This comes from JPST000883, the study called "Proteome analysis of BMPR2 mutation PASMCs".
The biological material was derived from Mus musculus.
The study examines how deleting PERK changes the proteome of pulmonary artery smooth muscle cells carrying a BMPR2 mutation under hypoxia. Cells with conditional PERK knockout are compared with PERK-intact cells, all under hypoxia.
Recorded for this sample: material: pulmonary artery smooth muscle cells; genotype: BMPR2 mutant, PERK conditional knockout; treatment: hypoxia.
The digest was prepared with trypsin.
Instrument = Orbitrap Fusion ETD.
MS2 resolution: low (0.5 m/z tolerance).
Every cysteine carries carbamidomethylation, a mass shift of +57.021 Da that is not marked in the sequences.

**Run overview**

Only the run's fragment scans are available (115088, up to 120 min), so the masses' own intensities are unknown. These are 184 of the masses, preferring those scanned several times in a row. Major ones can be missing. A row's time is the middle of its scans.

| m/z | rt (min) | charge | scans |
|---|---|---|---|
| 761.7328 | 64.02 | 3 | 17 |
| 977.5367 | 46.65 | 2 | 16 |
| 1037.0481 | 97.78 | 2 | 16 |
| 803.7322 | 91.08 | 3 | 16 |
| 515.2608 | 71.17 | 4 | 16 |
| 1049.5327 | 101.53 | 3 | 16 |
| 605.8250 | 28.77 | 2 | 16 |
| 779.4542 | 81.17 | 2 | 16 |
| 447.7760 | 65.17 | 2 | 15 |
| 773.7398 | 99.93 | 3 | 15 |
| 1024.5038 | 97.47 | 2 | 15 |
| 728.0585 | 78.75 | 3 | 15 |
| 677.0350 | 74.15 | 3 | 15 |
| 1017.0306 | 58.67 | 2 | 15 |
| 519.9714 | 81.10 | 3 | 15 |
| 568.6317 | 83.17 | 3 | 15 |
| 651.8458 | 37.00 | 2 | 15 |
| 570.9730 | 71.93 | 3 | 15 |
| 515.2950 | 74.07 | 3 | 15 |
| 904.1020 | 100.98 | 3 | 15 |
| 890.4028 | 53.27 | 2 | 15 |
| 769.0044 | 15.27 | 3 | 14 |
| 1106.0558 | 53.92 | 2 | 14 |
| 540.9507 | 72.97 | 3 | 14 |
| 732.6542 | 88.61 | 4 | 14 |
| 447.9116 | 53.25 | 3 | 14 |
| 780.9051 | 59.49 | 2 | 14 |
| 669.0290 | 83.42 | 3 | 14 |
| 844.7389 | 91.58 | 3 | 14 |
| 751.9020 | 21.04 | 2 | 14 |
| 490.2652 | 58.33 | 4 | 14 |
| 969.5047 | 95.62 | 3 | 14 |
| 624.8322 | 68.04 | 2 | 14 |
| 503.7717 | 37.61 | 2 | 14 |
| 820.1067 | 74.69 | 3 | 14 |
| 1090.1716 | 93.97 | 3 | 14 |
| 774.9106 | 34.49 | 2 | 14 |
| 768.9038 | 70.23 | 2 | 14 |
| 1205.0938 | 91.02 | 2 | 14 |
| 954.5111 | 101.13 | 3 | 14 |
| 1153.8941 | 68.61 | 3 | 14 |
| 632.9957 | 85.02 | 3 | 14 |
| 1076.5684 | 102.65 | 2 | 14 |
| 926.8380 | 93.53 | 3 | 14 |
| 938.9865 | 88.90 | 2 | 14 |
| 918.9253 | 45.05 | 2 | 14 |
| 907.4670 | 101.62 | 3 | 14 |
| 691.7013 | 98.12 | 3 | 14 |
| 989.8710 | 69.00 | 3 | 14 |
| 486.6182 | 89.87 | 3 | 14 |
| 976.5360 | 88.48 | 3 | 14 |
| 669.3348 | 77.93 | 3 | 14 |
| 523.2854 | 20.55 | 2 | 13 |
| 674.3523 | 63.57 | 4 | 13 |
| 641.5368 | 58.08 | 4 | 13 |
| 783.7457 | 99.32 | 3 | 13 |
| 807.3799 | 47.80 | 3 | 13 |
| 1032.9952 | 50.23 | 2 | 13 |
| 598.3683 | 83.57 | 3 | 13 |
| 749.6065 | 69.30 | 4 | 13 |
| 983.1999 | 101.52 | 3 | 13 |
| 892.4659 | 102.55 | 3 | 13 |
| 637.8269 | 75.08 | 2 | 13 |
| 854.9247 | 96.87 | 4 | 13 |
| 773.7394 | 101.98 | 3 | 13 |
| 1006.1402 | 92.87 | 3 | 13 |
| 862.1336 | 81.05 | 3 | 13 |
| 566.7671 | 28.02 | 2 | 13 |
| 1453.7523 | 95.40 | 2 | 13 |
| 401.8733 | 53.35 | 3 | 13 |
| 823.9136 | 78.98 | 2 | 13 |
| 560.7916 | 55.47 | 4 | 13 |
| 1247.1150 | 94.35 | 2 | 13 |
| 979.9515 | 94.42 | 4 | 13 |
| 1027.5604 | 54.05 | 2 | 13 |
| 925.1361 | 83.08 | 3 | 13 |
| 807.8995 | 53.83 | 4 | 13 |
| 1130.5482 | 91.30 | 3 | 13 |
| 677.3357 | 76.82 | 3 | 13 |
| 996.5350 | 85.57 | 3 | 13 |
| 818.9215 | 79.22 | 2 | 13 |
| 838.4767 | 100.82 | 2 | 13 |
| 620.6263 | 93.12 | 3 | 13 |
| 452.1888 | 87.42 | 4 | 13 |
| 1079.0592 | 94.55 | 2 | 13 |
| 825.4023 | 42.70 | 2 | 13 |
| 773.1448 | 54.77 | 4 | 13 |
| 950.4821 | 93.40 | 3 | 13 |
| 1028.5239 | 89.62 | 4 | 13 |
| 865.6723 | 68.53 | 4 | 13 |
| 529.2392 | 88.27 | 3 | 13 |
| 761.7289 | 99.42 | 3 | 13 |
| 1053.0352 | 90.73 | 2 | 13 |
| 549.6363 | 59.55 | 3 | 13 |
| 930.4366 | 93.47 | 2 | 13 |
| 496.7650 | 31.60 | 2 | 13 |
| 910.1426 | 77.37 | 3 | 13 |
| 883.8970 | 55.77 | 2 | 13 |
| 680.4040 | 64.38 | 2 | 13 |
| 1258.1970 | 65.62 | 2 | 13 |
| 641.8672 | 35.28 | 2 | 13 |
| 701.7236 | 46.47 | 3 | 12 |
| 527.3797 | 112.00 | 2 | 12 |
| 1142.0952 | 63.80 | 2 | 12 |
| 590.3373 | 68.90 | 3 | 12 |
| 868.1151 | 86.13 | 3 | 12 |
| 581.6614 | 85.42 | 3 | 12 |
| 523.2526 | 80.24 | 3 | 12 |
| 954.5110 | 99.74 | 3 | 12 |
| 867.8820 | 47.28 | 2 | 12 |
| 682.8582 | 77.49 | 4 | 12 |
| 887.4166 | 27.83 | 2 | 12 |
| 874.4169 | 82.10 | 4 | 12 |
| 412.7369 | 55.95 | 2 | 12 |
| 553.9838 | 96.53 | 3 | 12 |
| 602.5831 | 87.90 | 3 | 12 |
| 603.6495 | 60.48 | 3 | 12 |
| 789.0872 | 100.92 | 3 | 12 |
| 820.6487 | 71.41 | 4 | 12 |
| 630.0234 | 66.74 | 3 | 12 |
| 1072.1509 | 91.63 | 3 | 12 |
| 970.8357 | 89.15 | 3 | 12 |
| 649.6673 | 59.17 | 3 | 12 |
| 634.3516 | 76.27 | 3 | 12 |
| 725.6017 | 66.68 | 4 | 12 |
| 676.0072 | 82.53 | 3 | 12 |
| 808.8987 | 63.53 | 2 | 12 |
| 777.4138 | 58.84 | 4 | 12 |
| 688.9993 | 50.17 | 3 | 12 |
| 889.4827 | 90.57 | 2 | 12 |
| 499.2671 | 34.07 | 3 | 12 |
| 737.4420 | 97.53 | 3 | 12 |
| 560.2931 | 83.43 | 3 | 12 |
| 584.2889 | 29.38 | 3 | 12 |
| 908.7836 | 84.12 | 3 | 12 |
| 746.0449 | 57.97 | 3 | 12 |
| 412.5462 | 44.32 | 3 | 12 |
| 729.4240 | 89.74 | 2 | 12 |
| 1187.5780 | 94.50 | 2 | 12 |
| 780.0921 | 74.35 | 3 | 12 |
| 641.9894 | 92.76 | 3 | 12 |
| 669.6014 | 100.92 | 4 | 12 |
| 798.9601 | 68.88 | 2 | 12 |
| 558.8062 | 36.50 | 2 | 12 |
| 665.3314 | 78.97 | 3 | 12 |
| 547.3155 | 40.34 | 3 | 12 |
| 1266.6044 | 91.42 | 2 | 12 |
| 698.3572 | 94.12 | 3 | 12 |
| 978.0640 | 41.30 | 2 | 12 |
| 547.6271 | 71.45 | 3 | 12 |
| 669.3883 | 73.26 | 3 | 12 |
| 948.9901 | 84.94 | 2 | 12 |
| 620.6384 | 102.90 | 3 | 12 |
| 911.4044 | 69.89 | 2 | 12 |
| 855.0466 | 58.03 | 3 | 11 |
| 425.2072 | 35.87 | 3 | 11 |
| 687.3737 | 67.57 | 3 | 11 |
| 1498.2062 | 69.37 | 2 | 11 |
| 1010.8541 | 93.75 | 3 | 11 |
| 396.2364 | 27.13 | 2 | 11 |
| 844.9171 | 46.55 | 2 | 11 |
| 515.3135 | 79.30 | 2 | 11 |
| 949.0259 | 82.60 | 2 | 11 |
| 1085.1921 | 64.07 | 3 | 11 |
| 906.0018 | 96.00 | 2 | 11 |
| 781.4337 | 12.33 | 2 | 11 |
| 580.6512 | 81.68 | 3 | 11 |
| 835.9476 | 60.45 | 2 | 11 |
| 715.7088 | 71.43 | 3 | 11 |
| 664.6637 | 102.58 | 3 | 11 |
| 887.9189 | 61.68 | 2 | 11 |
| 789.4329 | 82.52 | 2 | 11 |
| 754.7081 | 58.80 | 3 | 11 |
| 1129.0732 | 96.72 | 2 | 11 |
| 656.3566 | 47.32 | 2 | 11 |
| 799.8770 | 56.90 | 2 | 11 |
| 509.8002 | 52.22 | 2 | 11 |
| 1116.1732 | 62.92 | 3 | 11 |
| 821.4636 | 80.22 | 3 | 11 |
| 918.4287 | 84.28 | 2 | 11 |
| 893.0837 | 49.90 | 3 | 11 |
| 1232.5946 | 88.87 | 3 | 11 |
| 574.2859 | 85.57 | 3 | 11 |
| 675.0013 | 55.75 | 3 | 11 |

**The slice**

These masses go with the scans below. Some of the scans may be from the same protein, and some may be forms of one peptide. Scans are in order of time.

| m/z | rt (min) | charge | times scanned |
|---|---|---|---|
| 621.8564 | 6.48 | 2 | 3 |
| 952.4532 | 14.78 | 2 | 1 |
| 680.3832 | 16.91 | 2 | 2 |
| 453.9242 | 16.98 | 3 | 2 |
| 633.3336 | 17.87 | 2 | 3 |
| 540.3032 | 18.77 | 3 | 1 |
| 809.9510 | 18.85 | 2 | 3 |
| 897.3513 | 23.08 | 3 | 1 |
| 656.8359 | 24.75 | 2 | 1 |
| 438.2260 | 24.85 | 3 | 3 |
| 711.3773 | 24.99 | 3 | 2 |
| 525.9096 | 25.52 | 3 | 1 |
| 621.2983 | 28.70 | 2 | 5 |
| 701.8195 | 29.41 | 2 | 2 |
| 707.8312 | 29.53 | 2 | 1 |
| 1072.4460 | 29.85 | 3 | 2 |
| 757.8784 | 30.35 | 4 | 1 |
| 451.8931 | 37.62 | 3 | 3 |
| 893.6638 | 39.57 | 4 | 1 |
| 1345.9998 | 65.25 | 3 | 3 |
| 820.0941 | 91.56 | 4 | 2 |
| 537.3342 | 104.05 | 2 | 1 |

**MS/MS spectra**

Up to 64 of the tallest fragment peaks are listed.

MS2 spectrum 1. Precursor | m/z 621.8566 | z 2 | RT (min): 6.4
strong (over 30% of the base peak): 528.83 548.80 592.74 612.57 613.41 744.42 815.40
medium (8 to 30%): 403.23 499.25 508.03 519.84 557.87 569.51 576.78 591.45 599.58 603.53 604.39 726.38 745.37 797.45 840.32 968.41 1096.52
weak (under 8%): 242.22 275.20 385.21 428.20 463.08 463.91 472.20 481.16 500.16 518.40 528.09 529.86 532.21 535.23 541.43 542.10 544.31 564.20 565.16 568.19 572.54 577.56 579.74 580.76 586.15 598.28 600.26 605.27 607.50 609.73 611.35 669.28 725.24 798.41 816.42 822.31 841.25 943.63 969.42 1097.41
Call: EAVKTLGGDPKK - highly likely
Source protein: Iron-responsive element-binding protein 2 (Ireb2, Q811J3)
Ion assignments: 275.20 y2 | 544.31 y5 | 815.40 y8 | 943.63 y9 | 428.20 b4 | 968.41 b10 | 1096.52 b11 | 548.80 b11++ | 797.45 y8-H2O | 612.57 precursor-H2O++ | 816.42 y8 isotope | 969.42 b10 isotope | 1097.41 b11 isotope

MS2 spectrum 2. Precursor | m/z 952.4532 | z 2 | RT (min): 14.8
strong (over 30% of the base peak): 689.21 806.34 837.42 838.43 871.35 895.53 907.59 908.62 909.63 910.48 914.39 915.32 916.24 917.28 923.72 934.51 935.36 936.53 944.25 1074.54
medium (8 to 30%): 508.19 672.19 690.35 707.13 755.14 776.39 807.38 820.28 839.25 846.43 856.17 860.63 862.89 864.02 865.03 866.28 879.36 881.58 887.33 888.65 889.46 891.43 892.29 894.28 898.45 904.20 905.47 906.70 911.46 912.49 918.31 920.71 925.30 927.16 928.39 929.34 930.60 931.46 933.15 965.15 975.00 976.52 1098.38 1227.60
Call: AIECSYTSADGLKHHSK - highly likely
Source protein: 7-dehydrocholesterol reductase (Dhcr7, O88455)
Ion assignments: 508.19 y4 | 806.34 y7 | 860.63 y15++ | 917.28 y16++ | 1098.38 b10 | 894.28 b8-H2O | 944.25 precursor-NH3++

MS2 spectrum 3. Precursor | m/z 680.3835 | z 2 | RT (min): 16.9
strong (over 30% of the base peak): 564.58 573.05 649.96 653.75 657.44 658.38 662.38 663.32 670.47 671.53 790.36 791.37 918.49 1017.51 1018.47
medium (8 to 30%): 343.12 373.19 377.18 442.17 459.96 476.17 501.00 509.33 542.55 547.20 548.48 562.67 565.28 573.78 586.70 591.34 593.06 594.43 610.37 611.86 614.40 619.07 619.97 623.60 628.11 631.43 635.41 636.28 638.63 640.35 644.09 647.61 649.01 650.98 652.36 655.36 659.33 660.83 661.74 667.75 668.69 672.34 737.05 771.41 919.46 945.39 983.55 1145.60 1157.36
Call: TLQVKDQAVTTR - almost certain
Source protein: Macrophage-expressed gene 1 protein (Mpeg1, A1L314)
Ion assignments: 377.18 y3 | 476.17 y4 | 547.20 y5 | 790.36 y7 | 918.49 y8 | 1017.51 y9 | 509.33 y9++ | 1145.60 y10 | 343.12 b3 | 442.17 b4 | 983.55 b9 | 671.53 precursor-H2O++ | 791.37 y7 isotope | 919.46 y8 isotope | 1018.47 y9 isotope

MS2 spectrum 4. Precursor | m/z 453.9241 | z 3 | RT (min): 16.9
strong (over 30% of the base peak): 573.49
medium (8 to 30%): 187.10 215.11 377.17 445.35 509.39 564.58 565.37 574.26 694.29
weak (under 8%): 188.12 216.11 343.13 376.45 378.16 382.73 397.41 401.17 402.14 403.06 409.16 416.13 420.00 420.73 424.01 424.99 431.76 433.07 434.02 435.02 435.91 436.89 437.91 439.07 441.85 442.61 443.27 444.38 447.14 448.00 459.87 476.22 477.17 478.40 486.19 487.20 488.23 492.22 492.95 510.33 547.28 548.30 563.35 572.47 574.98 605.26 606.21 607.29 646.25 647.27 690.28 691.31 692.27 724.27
Same neutral mass as scan 3, in a different charge state and at about the same time. The peaks in common include that scan's y3, y4, y5 and y9++.
Call: TLQVKDQAVTTR - almost certain
Source protein: Macrophage-expressed gene 1 protein (Mpeg1, A1L314)
Ion assignments: 377.17 y3 | 476.22 y4 | 547.28 y5 | 509.39 y9++ | 573.49 y10++ | 215.11 b2 | 187.10 a2 | 378.16 y3 isotope | 477.17 y4 isotope

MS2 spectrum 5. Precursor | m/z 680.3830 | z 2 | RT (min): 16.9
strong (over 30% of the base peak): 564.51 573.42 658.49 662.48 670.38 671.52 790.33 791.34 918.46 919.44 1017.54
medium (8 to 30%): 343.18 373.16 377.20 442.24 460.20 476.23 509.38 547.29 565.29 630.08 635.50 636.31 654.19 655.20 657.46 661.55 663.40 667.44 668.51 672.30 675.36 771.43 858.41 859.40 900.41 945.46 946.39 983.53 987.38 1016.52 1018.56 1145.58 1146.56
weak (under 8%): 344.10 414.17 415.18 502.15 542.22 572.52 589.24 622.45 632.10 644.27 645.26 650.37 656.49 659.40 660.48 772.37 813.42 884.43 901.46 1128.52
The same neutral mass as scan 4, at another charge and at about the same time. The peaks in common include scan 4's y3, y4, y5, y9++ and y10++.
Call: TLQVKDQAVTTR - almost certain
Source protein: Macrophage-expressed gene 1 protein (Mpeg1, A1L314)
Ion assignments: 377.20 y3 | 476.23 y4 | 547.29 y5 | 675.36 y6 | 790.33 y7 | 918.46 y8 | 1017.54 y9 | 509.38 y9++ | 1145.58 y10 | 573.42 y10++ | 630.08 y11++ | 343.18 b3 | 442.24 b4 | 813.42 b7 | 884.43 b8 | 983.53 b9 | 1128.52 y10-NH3 | 667.44 b6-H2O | 414.17 a4 | 671.52 precursor-H2O++ | 791.34 y7 isotope | 919.44 y8 isotope | 1018.56 y9 isotope | 1146.56 y10 isotope

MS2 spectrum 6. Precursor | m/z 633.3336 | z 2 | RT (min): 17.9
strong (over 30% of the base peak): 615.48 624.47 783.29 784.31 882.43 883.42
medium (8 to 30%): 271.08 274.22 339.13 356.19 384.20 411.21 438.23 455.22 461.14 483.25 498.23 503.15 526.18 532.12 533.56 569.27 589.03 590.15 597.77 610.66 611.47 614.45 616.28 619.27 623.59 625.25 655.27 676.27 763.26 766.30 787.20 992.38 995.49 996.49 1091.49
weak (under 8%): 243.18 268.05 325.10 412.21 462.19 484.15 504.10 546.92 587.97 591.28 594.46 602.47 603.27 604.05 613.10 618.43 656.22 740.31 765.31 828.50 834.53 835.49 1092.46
Call: AGAALVQEDHVR - almost certain
Source protein: Macrophage-expressed gene 1 protein (Mpeg1, A1L314)
Ion assignments: 274.22 y2 | 411.21 y3 | 526.18 y4 | 655.27 y5 | 783.29 y6 | 882.43 y7 | 995.49 y8 | 498.23 y8++ | 569.27 y10++ | 597.77 y11++ | 271.08 b4 | 384.20 b5 | 483.25 b6 | 740.31 b8 | 992.38 b10 | 1091.49 b11 | 765.31 y6-H2O | 766.30 y6-NH3 | 243.18 a4 | 356.19 a5 | 455.22 a6 | 624.47 precursor-H2O++ | 412.21 y3 isotope | 484.15 b6 isotope | 656.22 y5 isotope | 784.31 y6 isotope | 883.42 y7 isotope | 996.49 y8 isotope | 1092.46 b11 isotope

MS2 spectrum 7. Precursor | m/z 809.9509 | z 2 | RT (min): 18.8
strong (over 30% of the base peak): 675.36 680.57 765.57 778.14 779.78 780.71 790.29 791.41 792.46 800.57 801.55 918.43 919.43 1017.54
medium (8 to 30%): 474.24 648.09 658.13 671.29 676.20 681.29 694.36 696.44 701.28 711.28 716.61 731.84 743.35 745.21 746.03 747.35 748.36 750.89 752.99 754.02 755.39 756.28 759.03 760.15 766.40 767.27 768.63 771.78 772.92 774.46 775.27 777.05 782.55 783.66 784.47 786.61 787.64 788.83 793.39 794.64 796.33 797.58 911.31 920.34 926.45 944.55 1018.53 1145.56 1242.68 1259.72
Relative to scan 3, the neutral mass is about 259.13 Da heavier. Recurring here: that scan's y7, y8, y9 and y10. Shifted by that mass: scan 3's b4 to 701.28 (b6 here), b9 to 1242.68 (b11 here).
Call: MKTLQVKDQAVTTR - almost certain
Source protein: Macrophage-expressed gene 1 protein (Mpeg1, A1L314)
Ion assignments: 675.36 y6 | 790.29 y7 | 918.43 y8 | 1017.54 y9 | 1145.56 y10 | 680.57 y12++ | 474.24 b4 | 701.28 b6 | 944.55 b8 | 1242.68 b11 | 926.45 b8-H2O | 800.57 precursor-H2O++ | 676.20 y6 isotope | 919.43 y8 isotope | 1018.53 y9 isotope

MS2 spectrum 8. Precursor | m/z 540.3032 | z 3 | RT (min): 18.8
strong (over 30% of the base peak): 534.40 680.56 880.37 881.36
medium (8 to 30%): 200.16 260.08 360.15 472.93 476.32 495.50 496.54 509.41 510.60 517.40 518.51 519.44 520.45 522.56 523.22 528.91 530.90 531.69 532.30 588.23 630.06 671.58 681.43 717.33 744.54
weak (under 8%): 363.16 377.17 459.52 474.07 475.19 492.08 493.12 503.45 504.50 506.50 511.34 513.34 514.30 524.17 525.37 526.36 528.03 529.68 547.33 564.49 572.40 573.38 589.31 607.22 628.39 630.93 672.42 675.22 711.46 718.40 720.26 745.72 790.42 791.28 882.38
Against scan 3, this peptide measures about 259.14 Da heavier. Recurring here: that scan's y3, y4, y5, y7 and y9++.
Call: MKTLQVKDQAVTTR - almost certain
Source protein: Macrophage-expressed gene 1 protein (Mpeg1, A1L314)
Ion assignments: 377.17 y3 | 476.32 y4 | 547.33 y5 | 790.42 y7 | 509.41 y9++ | 573.38 y10++ | 630.06 y11++ | 680.56 y12++ | 744.54 y13++ | 260.08 b2 | 472.93 b8++ | 572.40 b10++ | 360.15 y3-NH3 | 534.40 precursor-H2O+++

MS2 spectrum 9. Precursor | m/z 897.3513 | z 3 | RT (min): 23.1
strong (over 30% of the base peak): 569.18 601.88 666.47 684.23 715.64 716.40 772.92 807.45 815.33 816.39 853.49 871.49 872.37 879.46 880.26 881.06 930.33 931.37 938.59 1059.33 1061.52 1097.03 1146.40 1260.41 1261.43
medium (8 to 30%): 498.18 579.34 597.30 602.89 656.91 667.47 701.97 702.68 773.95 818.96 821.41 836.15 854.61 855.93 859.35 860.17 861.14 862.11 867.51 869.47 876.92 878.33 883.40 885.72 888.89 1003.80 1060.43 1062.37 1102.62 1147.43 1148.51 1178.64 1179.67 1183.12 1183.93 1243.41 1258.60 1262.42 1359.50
Call: VGRHCECSTDEVNSEDMDAYCR - almost certain
Source protein: Integrin beta-1 (Itgb1, P09055)
Ion assignments: 498.18 y3 | 569.18 y4 | 684.23 y5 | 815.33 y6 | 930.33 y7 | 1059.33 y8 | 1146.40 y9 | 1260.41 y10 | 1359.50 y11 | 601.88 b10++ | 666.47 b11++ | 715.64 b12++ | 772.92 b13++ | 816.39 b14++ | 938.59 b16++ | 1003.80 b17++ | 1061.52 b18++ | 1097.03 b19++ | 1178.64 b20++ | 1243.41 y10-NH3 | 807.45 b14-H2O++ | 1258.60 b21++ or y20-H2O++ | 931.37 y7 isotope | 1147.43 y9 isotope | 1261.43 y10 isotope

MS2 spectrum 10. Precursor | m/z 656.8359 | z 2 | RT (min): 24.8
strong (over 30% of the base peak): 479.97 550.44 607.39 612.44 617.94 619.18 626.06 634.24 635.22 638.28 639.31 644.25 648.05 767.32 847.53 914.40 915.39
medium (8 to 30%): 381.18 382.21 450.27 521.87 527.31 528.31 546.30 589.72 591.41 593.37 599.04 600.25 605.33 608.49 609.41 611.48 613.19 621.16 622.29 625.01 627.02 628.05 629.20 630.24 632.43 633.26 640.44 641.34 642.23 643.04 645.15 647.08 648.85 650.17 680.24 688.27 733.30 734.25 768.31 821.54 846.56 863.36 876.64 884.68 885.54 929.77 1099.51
Call: VNGKFSTEFQR - almost certain
Source protein: Macrophage-expressed gene 1 protein (Mpeg1, A1L314)
Ion assignments: 450.27 y3 | 680.24 y5 | 767.32 y6 | 914.40 y7 | 521.87 y8++ | 1099.51 y9 | 550.44 y9++ | 607.39 y10++ | 546.30 b5 | 633.26 b6 | 734.25 b7 | 863.36 b8 | 381.18 b4-H2O | 528.31 b5-H2O | 648.05 precursor-H2O++ | 768.31 y6 isotope | 915.39 y7 isotope

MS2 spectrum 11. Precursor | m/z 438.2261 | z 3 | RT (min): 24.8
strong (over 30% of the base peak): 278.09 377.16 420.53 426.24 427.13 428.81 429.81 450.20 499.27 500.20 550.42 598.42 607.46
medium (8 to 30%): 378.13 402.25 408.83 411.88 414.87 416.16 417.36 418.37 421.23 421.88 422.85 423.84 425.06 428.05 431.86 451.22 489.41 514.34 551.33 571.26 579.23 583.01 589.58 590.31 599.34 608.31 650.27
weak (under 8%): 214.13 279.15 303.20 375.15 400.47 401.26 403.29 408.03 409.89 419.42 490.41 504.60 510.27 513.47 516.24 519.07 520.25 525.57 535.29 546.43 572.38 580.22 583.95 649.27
Same neutral mass as scan 10, in a different charge state and at about the same time. Shared peaks include that scan's b5, y3, y9++ and y10++.
Call: VNGKFSTEFQR - highly likely
Source protein: Macrophage-expressed gene 1 protein (Mpeg1, A1L314)
Ion assignments: 303.20 y2 | 450.20 y3 | 579.23 y4 | 550.42 y9++ | 607.46 y10++ | 214.13 b2 | 546.43 b5 | 451.22 y3 isotope | 580.22 y4 isotope

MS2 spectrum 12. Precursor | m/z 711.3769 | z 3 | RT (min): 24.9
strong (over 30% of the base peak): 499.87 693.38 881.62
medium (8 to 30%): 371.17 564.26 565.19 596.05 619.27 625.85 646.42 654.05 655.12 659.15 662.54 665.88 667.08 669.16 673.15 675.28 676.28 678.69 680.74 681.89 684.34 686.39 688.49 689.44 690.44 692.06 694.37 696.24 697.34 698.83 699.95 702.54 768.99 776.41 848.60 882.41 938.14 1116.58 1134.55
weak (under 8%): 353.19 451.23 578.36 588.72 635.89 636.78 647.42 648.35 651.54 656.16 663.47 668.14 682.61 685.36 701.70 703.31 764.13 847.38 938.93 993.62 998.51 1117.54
Call: EKLPQPVQVDPVTHCKEK - almost certain
Source protein: Integrin beta-1 (Itgb1, P09055)
Ion assignments: 564.26 y4 | 998.51 y8 | 499.87 y8++ | 768.99 y13++ | 881.62 y15++ | 938.14 y16++ | 625.85 y16+++ | 371.17 b3 | 693.38 b6 | 1134.55 b10 | 665.88 b12++ | 684.34 y5-NH3 | 353.19 b3-H2O | 578.36 b5-H2O | 675.28 b6-H2O | 676.28 b6-NH3 | 1116.58 b10-H2O | 694.37 b6 isotope

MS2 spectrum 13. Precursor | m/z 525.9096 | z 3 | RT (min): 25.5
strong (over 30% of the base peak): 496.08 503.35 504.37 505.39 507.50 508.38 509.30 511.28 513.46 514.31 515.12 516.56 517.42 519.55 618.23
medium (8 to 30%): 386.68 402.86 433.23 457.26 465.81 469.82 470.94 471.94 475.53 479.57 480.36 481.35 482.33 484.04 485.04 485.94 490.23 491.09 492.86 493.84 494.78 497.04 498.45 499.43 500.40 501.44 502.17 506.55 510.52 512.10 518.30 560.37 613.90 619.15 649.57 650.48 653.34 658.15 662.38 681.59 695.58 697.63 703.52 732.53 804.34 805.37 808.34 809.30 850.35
Call: NTQINNSWGQEER - highly likely
Source protein: Galectin-9 (Lgals9, O08573)
Ion assignments: 433.23 y3 | 618.23 y5 | 804.34 y6 | 402.86 y6++ | 503.35 y8++ | 560.37 y9++ | 457.26 b4 | 386.68 b7++ | 508.38 b9++ | 619.15 y5 isotope | 805.37 y6 isotope

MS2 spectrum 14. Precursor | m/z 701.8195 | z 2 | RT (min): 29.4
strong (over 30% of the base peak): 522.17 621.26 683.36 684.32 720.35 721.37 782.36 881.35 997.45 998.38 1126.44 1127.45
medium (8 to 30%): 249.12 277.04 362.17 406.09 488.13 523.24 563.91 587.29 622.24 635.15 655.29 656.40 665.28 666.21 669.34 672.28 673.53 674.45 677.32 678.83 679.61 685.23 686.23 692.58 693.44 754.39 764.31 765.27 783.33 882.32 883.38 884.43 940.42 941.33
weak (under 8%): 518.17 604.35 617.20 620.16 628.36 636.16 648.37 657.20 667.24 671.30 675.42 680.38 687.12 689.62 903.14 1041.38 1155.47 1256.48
Call: FEEGGYVVCNTK - almost certain
Source protein: Galectin-9 (Lgals9, O08573)
Ion assignments: 362.17 y3 | 522.17 y4 | 621.26 y5 | 720.35 y6 | 883.38 y7 | 940.42 y8 | 997.45 y9 | 1126.44 y10 | 563.91 y10++ | 628.36 y11++ | 277.04 b2 | 406.09 b3 | 683.36 b6 | 782.36 b7 | 881.35 b8 | 1041.38 b9 | 1155.47 b10 | 1256.48 b11 | 604.35 y5-NH3 | 665.28 b6-H2O | 764.31 b7-H2O | 249.12 a2 | 523.24 y4 isotope | 622.24 y5 isotope | 721.37 y6 isotope | 783.33 b7 isotope | 882.32 b8 isotope | 884.43 y7 isotope | 941.33 y8 isotope | 998.38 y9 isotope | 1127.45 y10 isotope

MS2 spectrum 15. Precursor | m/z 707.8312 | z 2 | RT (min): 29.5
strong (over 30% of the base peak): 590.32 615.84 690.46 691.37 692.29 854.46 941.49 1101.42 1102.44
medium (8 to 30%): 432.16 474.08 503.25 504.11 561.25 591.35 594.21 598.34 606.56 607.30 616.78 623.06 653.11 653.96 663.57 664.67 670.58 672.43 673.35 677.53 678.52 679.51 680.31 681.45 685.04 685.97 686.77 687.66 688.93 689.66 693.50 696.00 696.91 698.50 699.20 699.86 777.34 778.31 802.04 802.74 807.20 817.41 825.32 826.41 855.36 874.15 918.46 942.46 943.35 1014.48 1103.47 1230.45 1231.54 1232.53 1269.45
Call: AIECSYTSADGLK - almost certain
Source protein: 7-dehydrocholesterol reductase (Dhcr7, O88455)
Ion assignments: 432.16 y4 | 503.25 y5 | 590.32 y6 | 691.37 y7 | 854.46 y8 | 941.49 y9 | 1101.42 y10 | 1230.45 y11 | 615.84 y11++ | 672.43 y12++ | 474.08 b4 | 561.25 b5 | 825.32 b7 | 673.35 y7-H2O | 591.35 y6 isotope | 692.29 y7 isotope | 826.41 b7 isotope | 855.36 y8 isotope | 942.46 y9 isotope

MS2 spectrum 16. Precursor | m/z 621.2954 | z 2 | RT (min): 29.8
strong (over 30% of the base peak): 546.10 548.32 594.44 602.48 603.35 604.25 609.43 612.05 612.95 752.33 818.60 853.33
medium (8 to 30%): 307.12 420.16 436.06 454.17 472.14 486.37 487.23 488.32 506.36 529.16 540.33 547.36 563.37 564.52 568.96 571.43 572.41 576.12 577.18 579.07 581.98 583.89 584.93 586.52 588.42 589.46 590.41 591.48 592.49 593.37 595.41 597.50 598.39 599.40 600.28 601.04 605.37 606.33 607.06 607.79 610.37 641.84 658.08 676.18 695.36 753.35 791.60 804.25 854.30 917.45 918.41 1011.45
Call: ETGTTGFQICK - almost certain
Source protein: Macrophage-expressed gene 1 protein (Mpeg1, A1L314)
Ion assignments: 307.12 y2 | 420.16 y3 | 548.32 y4 | 695.36 y5 | 752.33 y6 | 853.33 y7 | 1011.45 y9 | 506.36 y9++ | 547.36 b6 | 472.14 b5-H2O | 529.16 b6-H2O | 676.18 b7-H2O | 804.25 b8-H2O | 917.45 b9-H2O | 612.05 precursor-H2O++ | 753.35 y6 isotope | 854.30 y7 isotope

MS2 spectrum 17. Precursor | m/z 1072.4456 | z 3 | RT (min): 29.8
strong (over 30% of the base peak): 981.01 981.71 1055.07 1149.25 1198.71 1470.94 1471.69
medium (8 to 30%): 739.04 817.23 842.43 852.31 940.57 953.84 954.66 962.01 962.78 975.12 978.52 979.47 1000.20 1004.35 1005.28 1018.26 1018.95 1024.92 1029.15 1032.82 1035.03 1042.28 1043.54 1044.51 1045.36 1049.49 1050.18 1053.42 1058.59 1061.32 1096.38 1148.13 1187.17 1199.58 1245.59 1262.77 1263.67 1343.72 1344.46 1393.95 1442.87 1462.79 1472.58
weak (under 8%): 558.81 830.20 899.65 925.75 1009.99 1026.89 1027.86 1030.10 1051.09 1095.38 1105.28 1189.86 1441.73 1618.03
Call: FQGPTCETCQTCLGVCAEHKECVQCR - almost certain
Source protein: Integrin beta-1 (Itgb1, P09055)
Ion assignments: 979.47 y7 | 558.81 y8++ | 1245.59 y9 | 739.04 y11++ | 817.23 y13++ | 953.84 y15++ | 1004.35 y16++ | 1148.13 y18++ | 1198.71 y19++ | 1393.95 y22++ | 962.01 y23+++ | 1470.94 y24++ | 981.01 y24+++ | 1053.42 a9

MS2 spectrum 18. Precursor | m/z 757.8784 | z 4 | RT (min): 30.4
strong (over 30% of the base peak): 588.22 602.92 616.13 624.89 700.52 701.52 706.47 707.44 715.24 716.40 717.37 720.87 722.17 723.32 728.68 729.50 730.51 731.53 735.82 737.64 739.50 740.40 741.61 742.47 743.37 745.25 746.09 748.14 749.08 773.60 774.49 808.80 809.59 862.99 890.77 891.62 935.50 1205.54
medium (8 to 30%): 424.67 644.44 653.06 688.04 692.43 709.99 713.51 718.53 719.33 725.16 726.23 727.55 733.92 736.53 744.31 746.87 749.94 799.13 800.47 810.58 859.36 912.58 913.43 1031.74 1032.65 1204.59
Call: SHNVNSHAATTQYANGAVPAGQAANIVAHR with an M+1 precursor - highly likely
Source protein: Bone morphogenetic protein receptor type-2 (Bmpr2, O35607)
Ion assignments: 1204.59 y12 | 688.04 y14++ | 716.40 y15++ | 773.60 y16++ | 808.80 y17++ | 890.77 y18++ | 424.67 b8++ | 624.89 b12++ | 706.47 b13++ | 799.13 b15++ | 862.99 b17++ | 912.58 b18++ | 692.43 y6-NH3

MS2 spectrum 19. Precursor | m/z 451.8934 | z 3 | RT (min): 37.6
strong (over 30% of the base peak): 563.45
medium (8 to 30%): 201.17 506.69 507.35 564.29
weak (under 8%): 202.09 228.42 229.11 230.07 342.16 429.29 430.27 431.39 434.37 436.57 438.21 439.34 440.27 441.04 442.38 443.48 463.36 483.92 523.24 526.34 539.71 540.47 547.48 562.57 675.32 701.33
Call: ISWPSNVNGSHR - less likely / IDIPPYESYEK - less likely
Another sequence also explains some of the peaks.
Source protein: Cd155 (Pvr, Q91WP1), if the peptide is right
Ion assignments (best match): 201.17 b2 | 438.21 y4-H2O | 439.34 y4-H2O isotope

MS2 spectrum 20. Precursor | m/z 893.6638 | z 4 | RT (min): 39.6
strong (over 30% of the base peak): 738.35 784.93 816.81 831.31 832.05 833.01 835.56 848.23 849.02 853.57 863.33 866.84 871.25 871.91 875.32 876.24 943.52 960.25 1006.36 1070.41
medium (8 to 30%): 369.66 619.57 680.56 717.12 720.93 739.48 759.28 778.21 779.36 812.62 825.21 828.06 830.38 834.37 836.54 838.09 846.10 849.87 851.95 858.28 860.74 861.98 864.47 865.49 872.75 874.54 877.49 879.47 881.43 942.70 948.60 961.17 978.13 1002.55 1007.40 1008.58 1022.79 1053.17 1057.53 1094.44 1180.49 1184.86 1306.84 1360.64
Call: TNSNNNNSNPCSEQDILTQGVTSTAADPGPSKPR - highly likely
Source protein: Bone morphogenetic protein receptor type-2 (Bmpr2, O35607)
Ion assignments: 738.35 y7 | 369.66 y7++ | 853.57 y8 | 720.93 y15++ | 784.93 y16++ | 835.56 y17++ | 948.60 y19++ | 1006.36 y20++ | 1070.41 y21++ | 1306.84 y25++ | 759.28 b7 | 846.10 b8 | 960.25 b9 | 1002.55 b18++ | 1057.53 b10 or b19-H2O++ | 961.17 b9 isotope

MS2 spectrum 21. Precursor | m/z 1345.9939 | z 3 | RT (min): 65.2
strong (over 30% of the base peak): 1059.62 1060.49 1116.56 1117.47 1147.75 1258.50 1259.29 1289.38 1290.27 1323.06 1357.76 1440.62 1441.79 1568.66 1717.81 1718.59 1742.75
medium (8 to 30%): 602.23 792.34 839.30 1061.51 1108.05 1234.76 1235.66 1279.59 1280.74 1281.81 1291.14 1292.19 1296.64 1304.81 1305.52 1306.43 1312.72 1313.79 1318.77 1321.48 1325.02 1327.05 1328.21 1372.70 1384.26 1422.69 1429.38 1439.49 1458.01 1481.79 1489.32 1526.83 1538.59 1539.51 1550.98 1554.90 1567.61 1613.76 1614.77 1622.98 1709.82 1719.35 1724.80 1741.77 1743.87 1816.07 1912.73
Call: YGGQPVPNFPSKLQVEPAVDTSGVQ(deam)CYGPGIEGQGVFR - less likely / YGGQPVPNFPSKLQ(deam)VEPAVDTSGVQCYGPGIEGQGVFR - less likely / YGGQPVPN(deam)FPSKLQVEPAVDTSGVQCYGPGIEGQGVFR - less likely
Same sequence; the site is what is uncertain.
Source protein: Filamin-A (Flna, Q8BTM8), if the peptide is right
Ion assignments (best match): 792.34 y7 | 1059.62 y10 | 1116.56 y11 | 1279.59 y12 | 1568.66 y14 | 1724.80 y16 | 1912.73 y18 | 1717.81 y32++ | 1816.07 y34++ | 602.23 b6 | 1741.77 b16 | 1234.76 b24++ | 1489.32 b28++ | 1622.98 b31++ | 1422.69 y13-NH3 | 1613.76 b31-H2O++ | 1357.76 a13 | 1147.75 b22-H2O++ or y22++ | 1117.47 y11 isotope | 1280.74 y12 isotope

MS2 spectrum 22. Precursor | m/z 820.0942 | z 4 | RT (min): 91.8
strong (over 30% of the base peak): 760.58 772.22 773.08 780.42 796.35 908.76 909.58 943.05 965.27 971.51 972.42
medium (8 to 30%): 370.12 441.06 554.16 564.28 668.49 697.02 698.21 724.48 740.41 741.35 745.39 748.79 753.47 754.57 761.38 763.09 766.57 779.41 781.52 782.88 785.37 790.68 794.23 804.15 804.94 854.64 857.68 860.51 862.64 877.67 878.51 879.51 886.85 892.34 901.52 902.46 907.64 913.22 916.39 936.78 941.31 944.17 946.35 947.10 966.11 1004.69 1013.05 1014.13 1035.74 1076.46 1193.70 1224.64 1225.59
Call: GFGGQSCHQCSLGYRSFPDCVPCGCDLR - about even
Source protein: Laminin subunit alpha-1 (Lama1, P19137), if the peptide is right
Ion assignments: 780.42 y6 | 965.27 b17++ | 1014.13 b18++ | 941.31 b9-H2O | 781.52 y6 isotope

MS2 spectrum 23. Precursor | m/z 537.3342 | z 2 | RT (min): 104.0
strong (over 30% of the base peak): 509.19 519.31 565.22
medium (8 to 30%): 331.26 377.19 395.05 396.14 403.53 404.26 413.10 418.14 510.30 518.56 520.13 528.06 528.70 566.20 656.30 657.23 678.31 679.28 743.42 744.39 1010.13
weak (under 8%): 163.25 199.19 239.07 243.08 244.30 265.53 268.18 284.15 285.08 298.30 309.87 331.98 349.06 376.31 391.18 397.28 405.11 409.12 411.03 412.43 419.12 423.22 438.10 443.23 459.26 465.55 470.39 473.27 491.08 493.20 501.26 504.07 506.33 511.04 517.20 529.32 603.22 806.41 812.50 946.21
Call: (myr)-GQLFSSPK - highly likely
Source protein: Interferon-inducible GTPase 1 (Iigp1, Q9QZ85)
Ion assignments: 331.26 y3 | 418.14 y4 | 565.22 y5 | 678.31 y6 | 806.41 y7 | 403.53 y7++ | 268.18 b1 | 396.14 b2 | 509.19 b3 | 656.30 b4 | 743.42 b5 | 812.50 b6-H2O | 528.06 precursor-H2O++ | 397.28 b2 isotope | 419.12 y4 isotope | 510.30 b3 isotope | 566.20 y5 isotope | 657.23 b4 isotope | 679.28 y6 isotope | 744.39 b5 isotope

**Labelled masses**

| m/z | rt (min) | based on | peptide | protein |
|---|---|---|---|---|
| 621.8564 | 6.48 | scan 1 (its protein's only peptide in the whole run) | EAVKTLGGDPKK | Ireb2 (rests on one peptide) |
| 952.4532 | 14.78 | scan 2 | AIECSYTSADGLKHHSK | Dhcr7 |
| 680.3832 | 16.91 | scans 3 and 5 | TLQVKDQAVTTR | Mpeg1 |
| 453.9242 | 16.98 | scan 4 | TLQVKDQAVTTR | Mpeg1 |
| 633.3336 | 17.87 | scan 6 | AGAALVQEDHVR | Mpeg1 |
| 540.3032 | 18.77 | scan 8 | MKTLQVKDQAVTTR | Mpeg1 |
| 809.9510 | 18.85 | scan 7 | MKTLQVKDQAVTTR | Mpeg1 |
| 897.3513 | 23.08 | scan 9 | VGRHCECSTDEVNSEDMDAYCR | Itgb1 |
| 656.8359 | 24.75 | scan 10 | VNGKFSTEFQR | Mpeg1 |
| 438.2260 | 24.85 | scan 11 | VNGKFSTEFQR | Mpeg1 |
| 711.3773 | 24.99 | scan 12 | EKLPQPVQVDPVTHCKEK | Itgb1 |
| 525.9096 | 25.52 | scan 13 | NTQINNSWGQEER | Lgals9 |
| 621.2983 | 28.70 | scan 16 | ETGTTGFQICK | Mpeg1 |
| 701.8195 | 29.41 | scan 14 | FEEGGYVVCNTK | Lgals9 |
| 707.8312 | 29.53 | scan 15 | AIECSYTSADGLK | Dhcr7 |
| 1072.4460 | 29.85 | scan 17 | FQGPTCETCQTCLGVCAEHKECVQCR | Itgb1 |
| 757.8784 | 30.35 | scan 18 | SHNVNSHAATTQYANGAVPAGQAANIVAHR with an M+1 precursor | Bmpr2 |
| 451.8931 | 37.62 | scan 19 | ISWPSNVNGSHR (only a guess) | Pvr, if the peptide is right |
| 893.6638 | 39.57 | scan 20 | TNSNNNNSNPCSEQDILTQGVTSTAADPGPSKPR | Bmpr2 |
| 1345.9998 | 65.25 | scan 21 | YGGQPVPNFPSKLQVEPAVDTSGVQ(deam)CYGPGIEGQGVFR (only a guess) | Flna, if the peptide is right |
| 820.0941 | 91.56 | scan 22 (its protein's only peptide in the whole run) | GFGGQSCHQCSLGYRSFPDCVPCGCDLR (only a guess) | Lama1, if the peptide is right (rests on one peptide) |
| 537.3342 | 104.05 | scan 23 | (myr)-GQLFSSPK | Iigp1 |

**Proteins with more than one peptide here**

- Scans 2 and 15: 2 peptides of 7-dehydrocholesterol reductase (Dhcr7, O88455). These scans cover residues 373-389 of its 471 residues.
- Scans 3, 4, 5, 6, 7, 8, 10, 11 and 16: 5 peptides of Macrophage-expressed gene 1 protein (Mpeg1, A1L314). These scans cover residues 25-35, 125-149 and 211-222 of its 713 residues.
- Scans 9, 12 and 17: 3 peptides of Integrin beta-1 (Itgb1, P09055). These scans cover residues 496-517, 625-650 and 677-694 of its 798 residues.
- Scans 13 and 14: 2 peptides of Galectin-9 (Lgals9, O08573). These scans cover residues 65-76 and 278-290 of its 353 residues.
- Scans 18 and 20: 2 peptides of Bone morphogenetic protein receptor type-2 (Bmpr2, O35607). These scans cover residues 813-842 and 900-933 of its 1038 residues.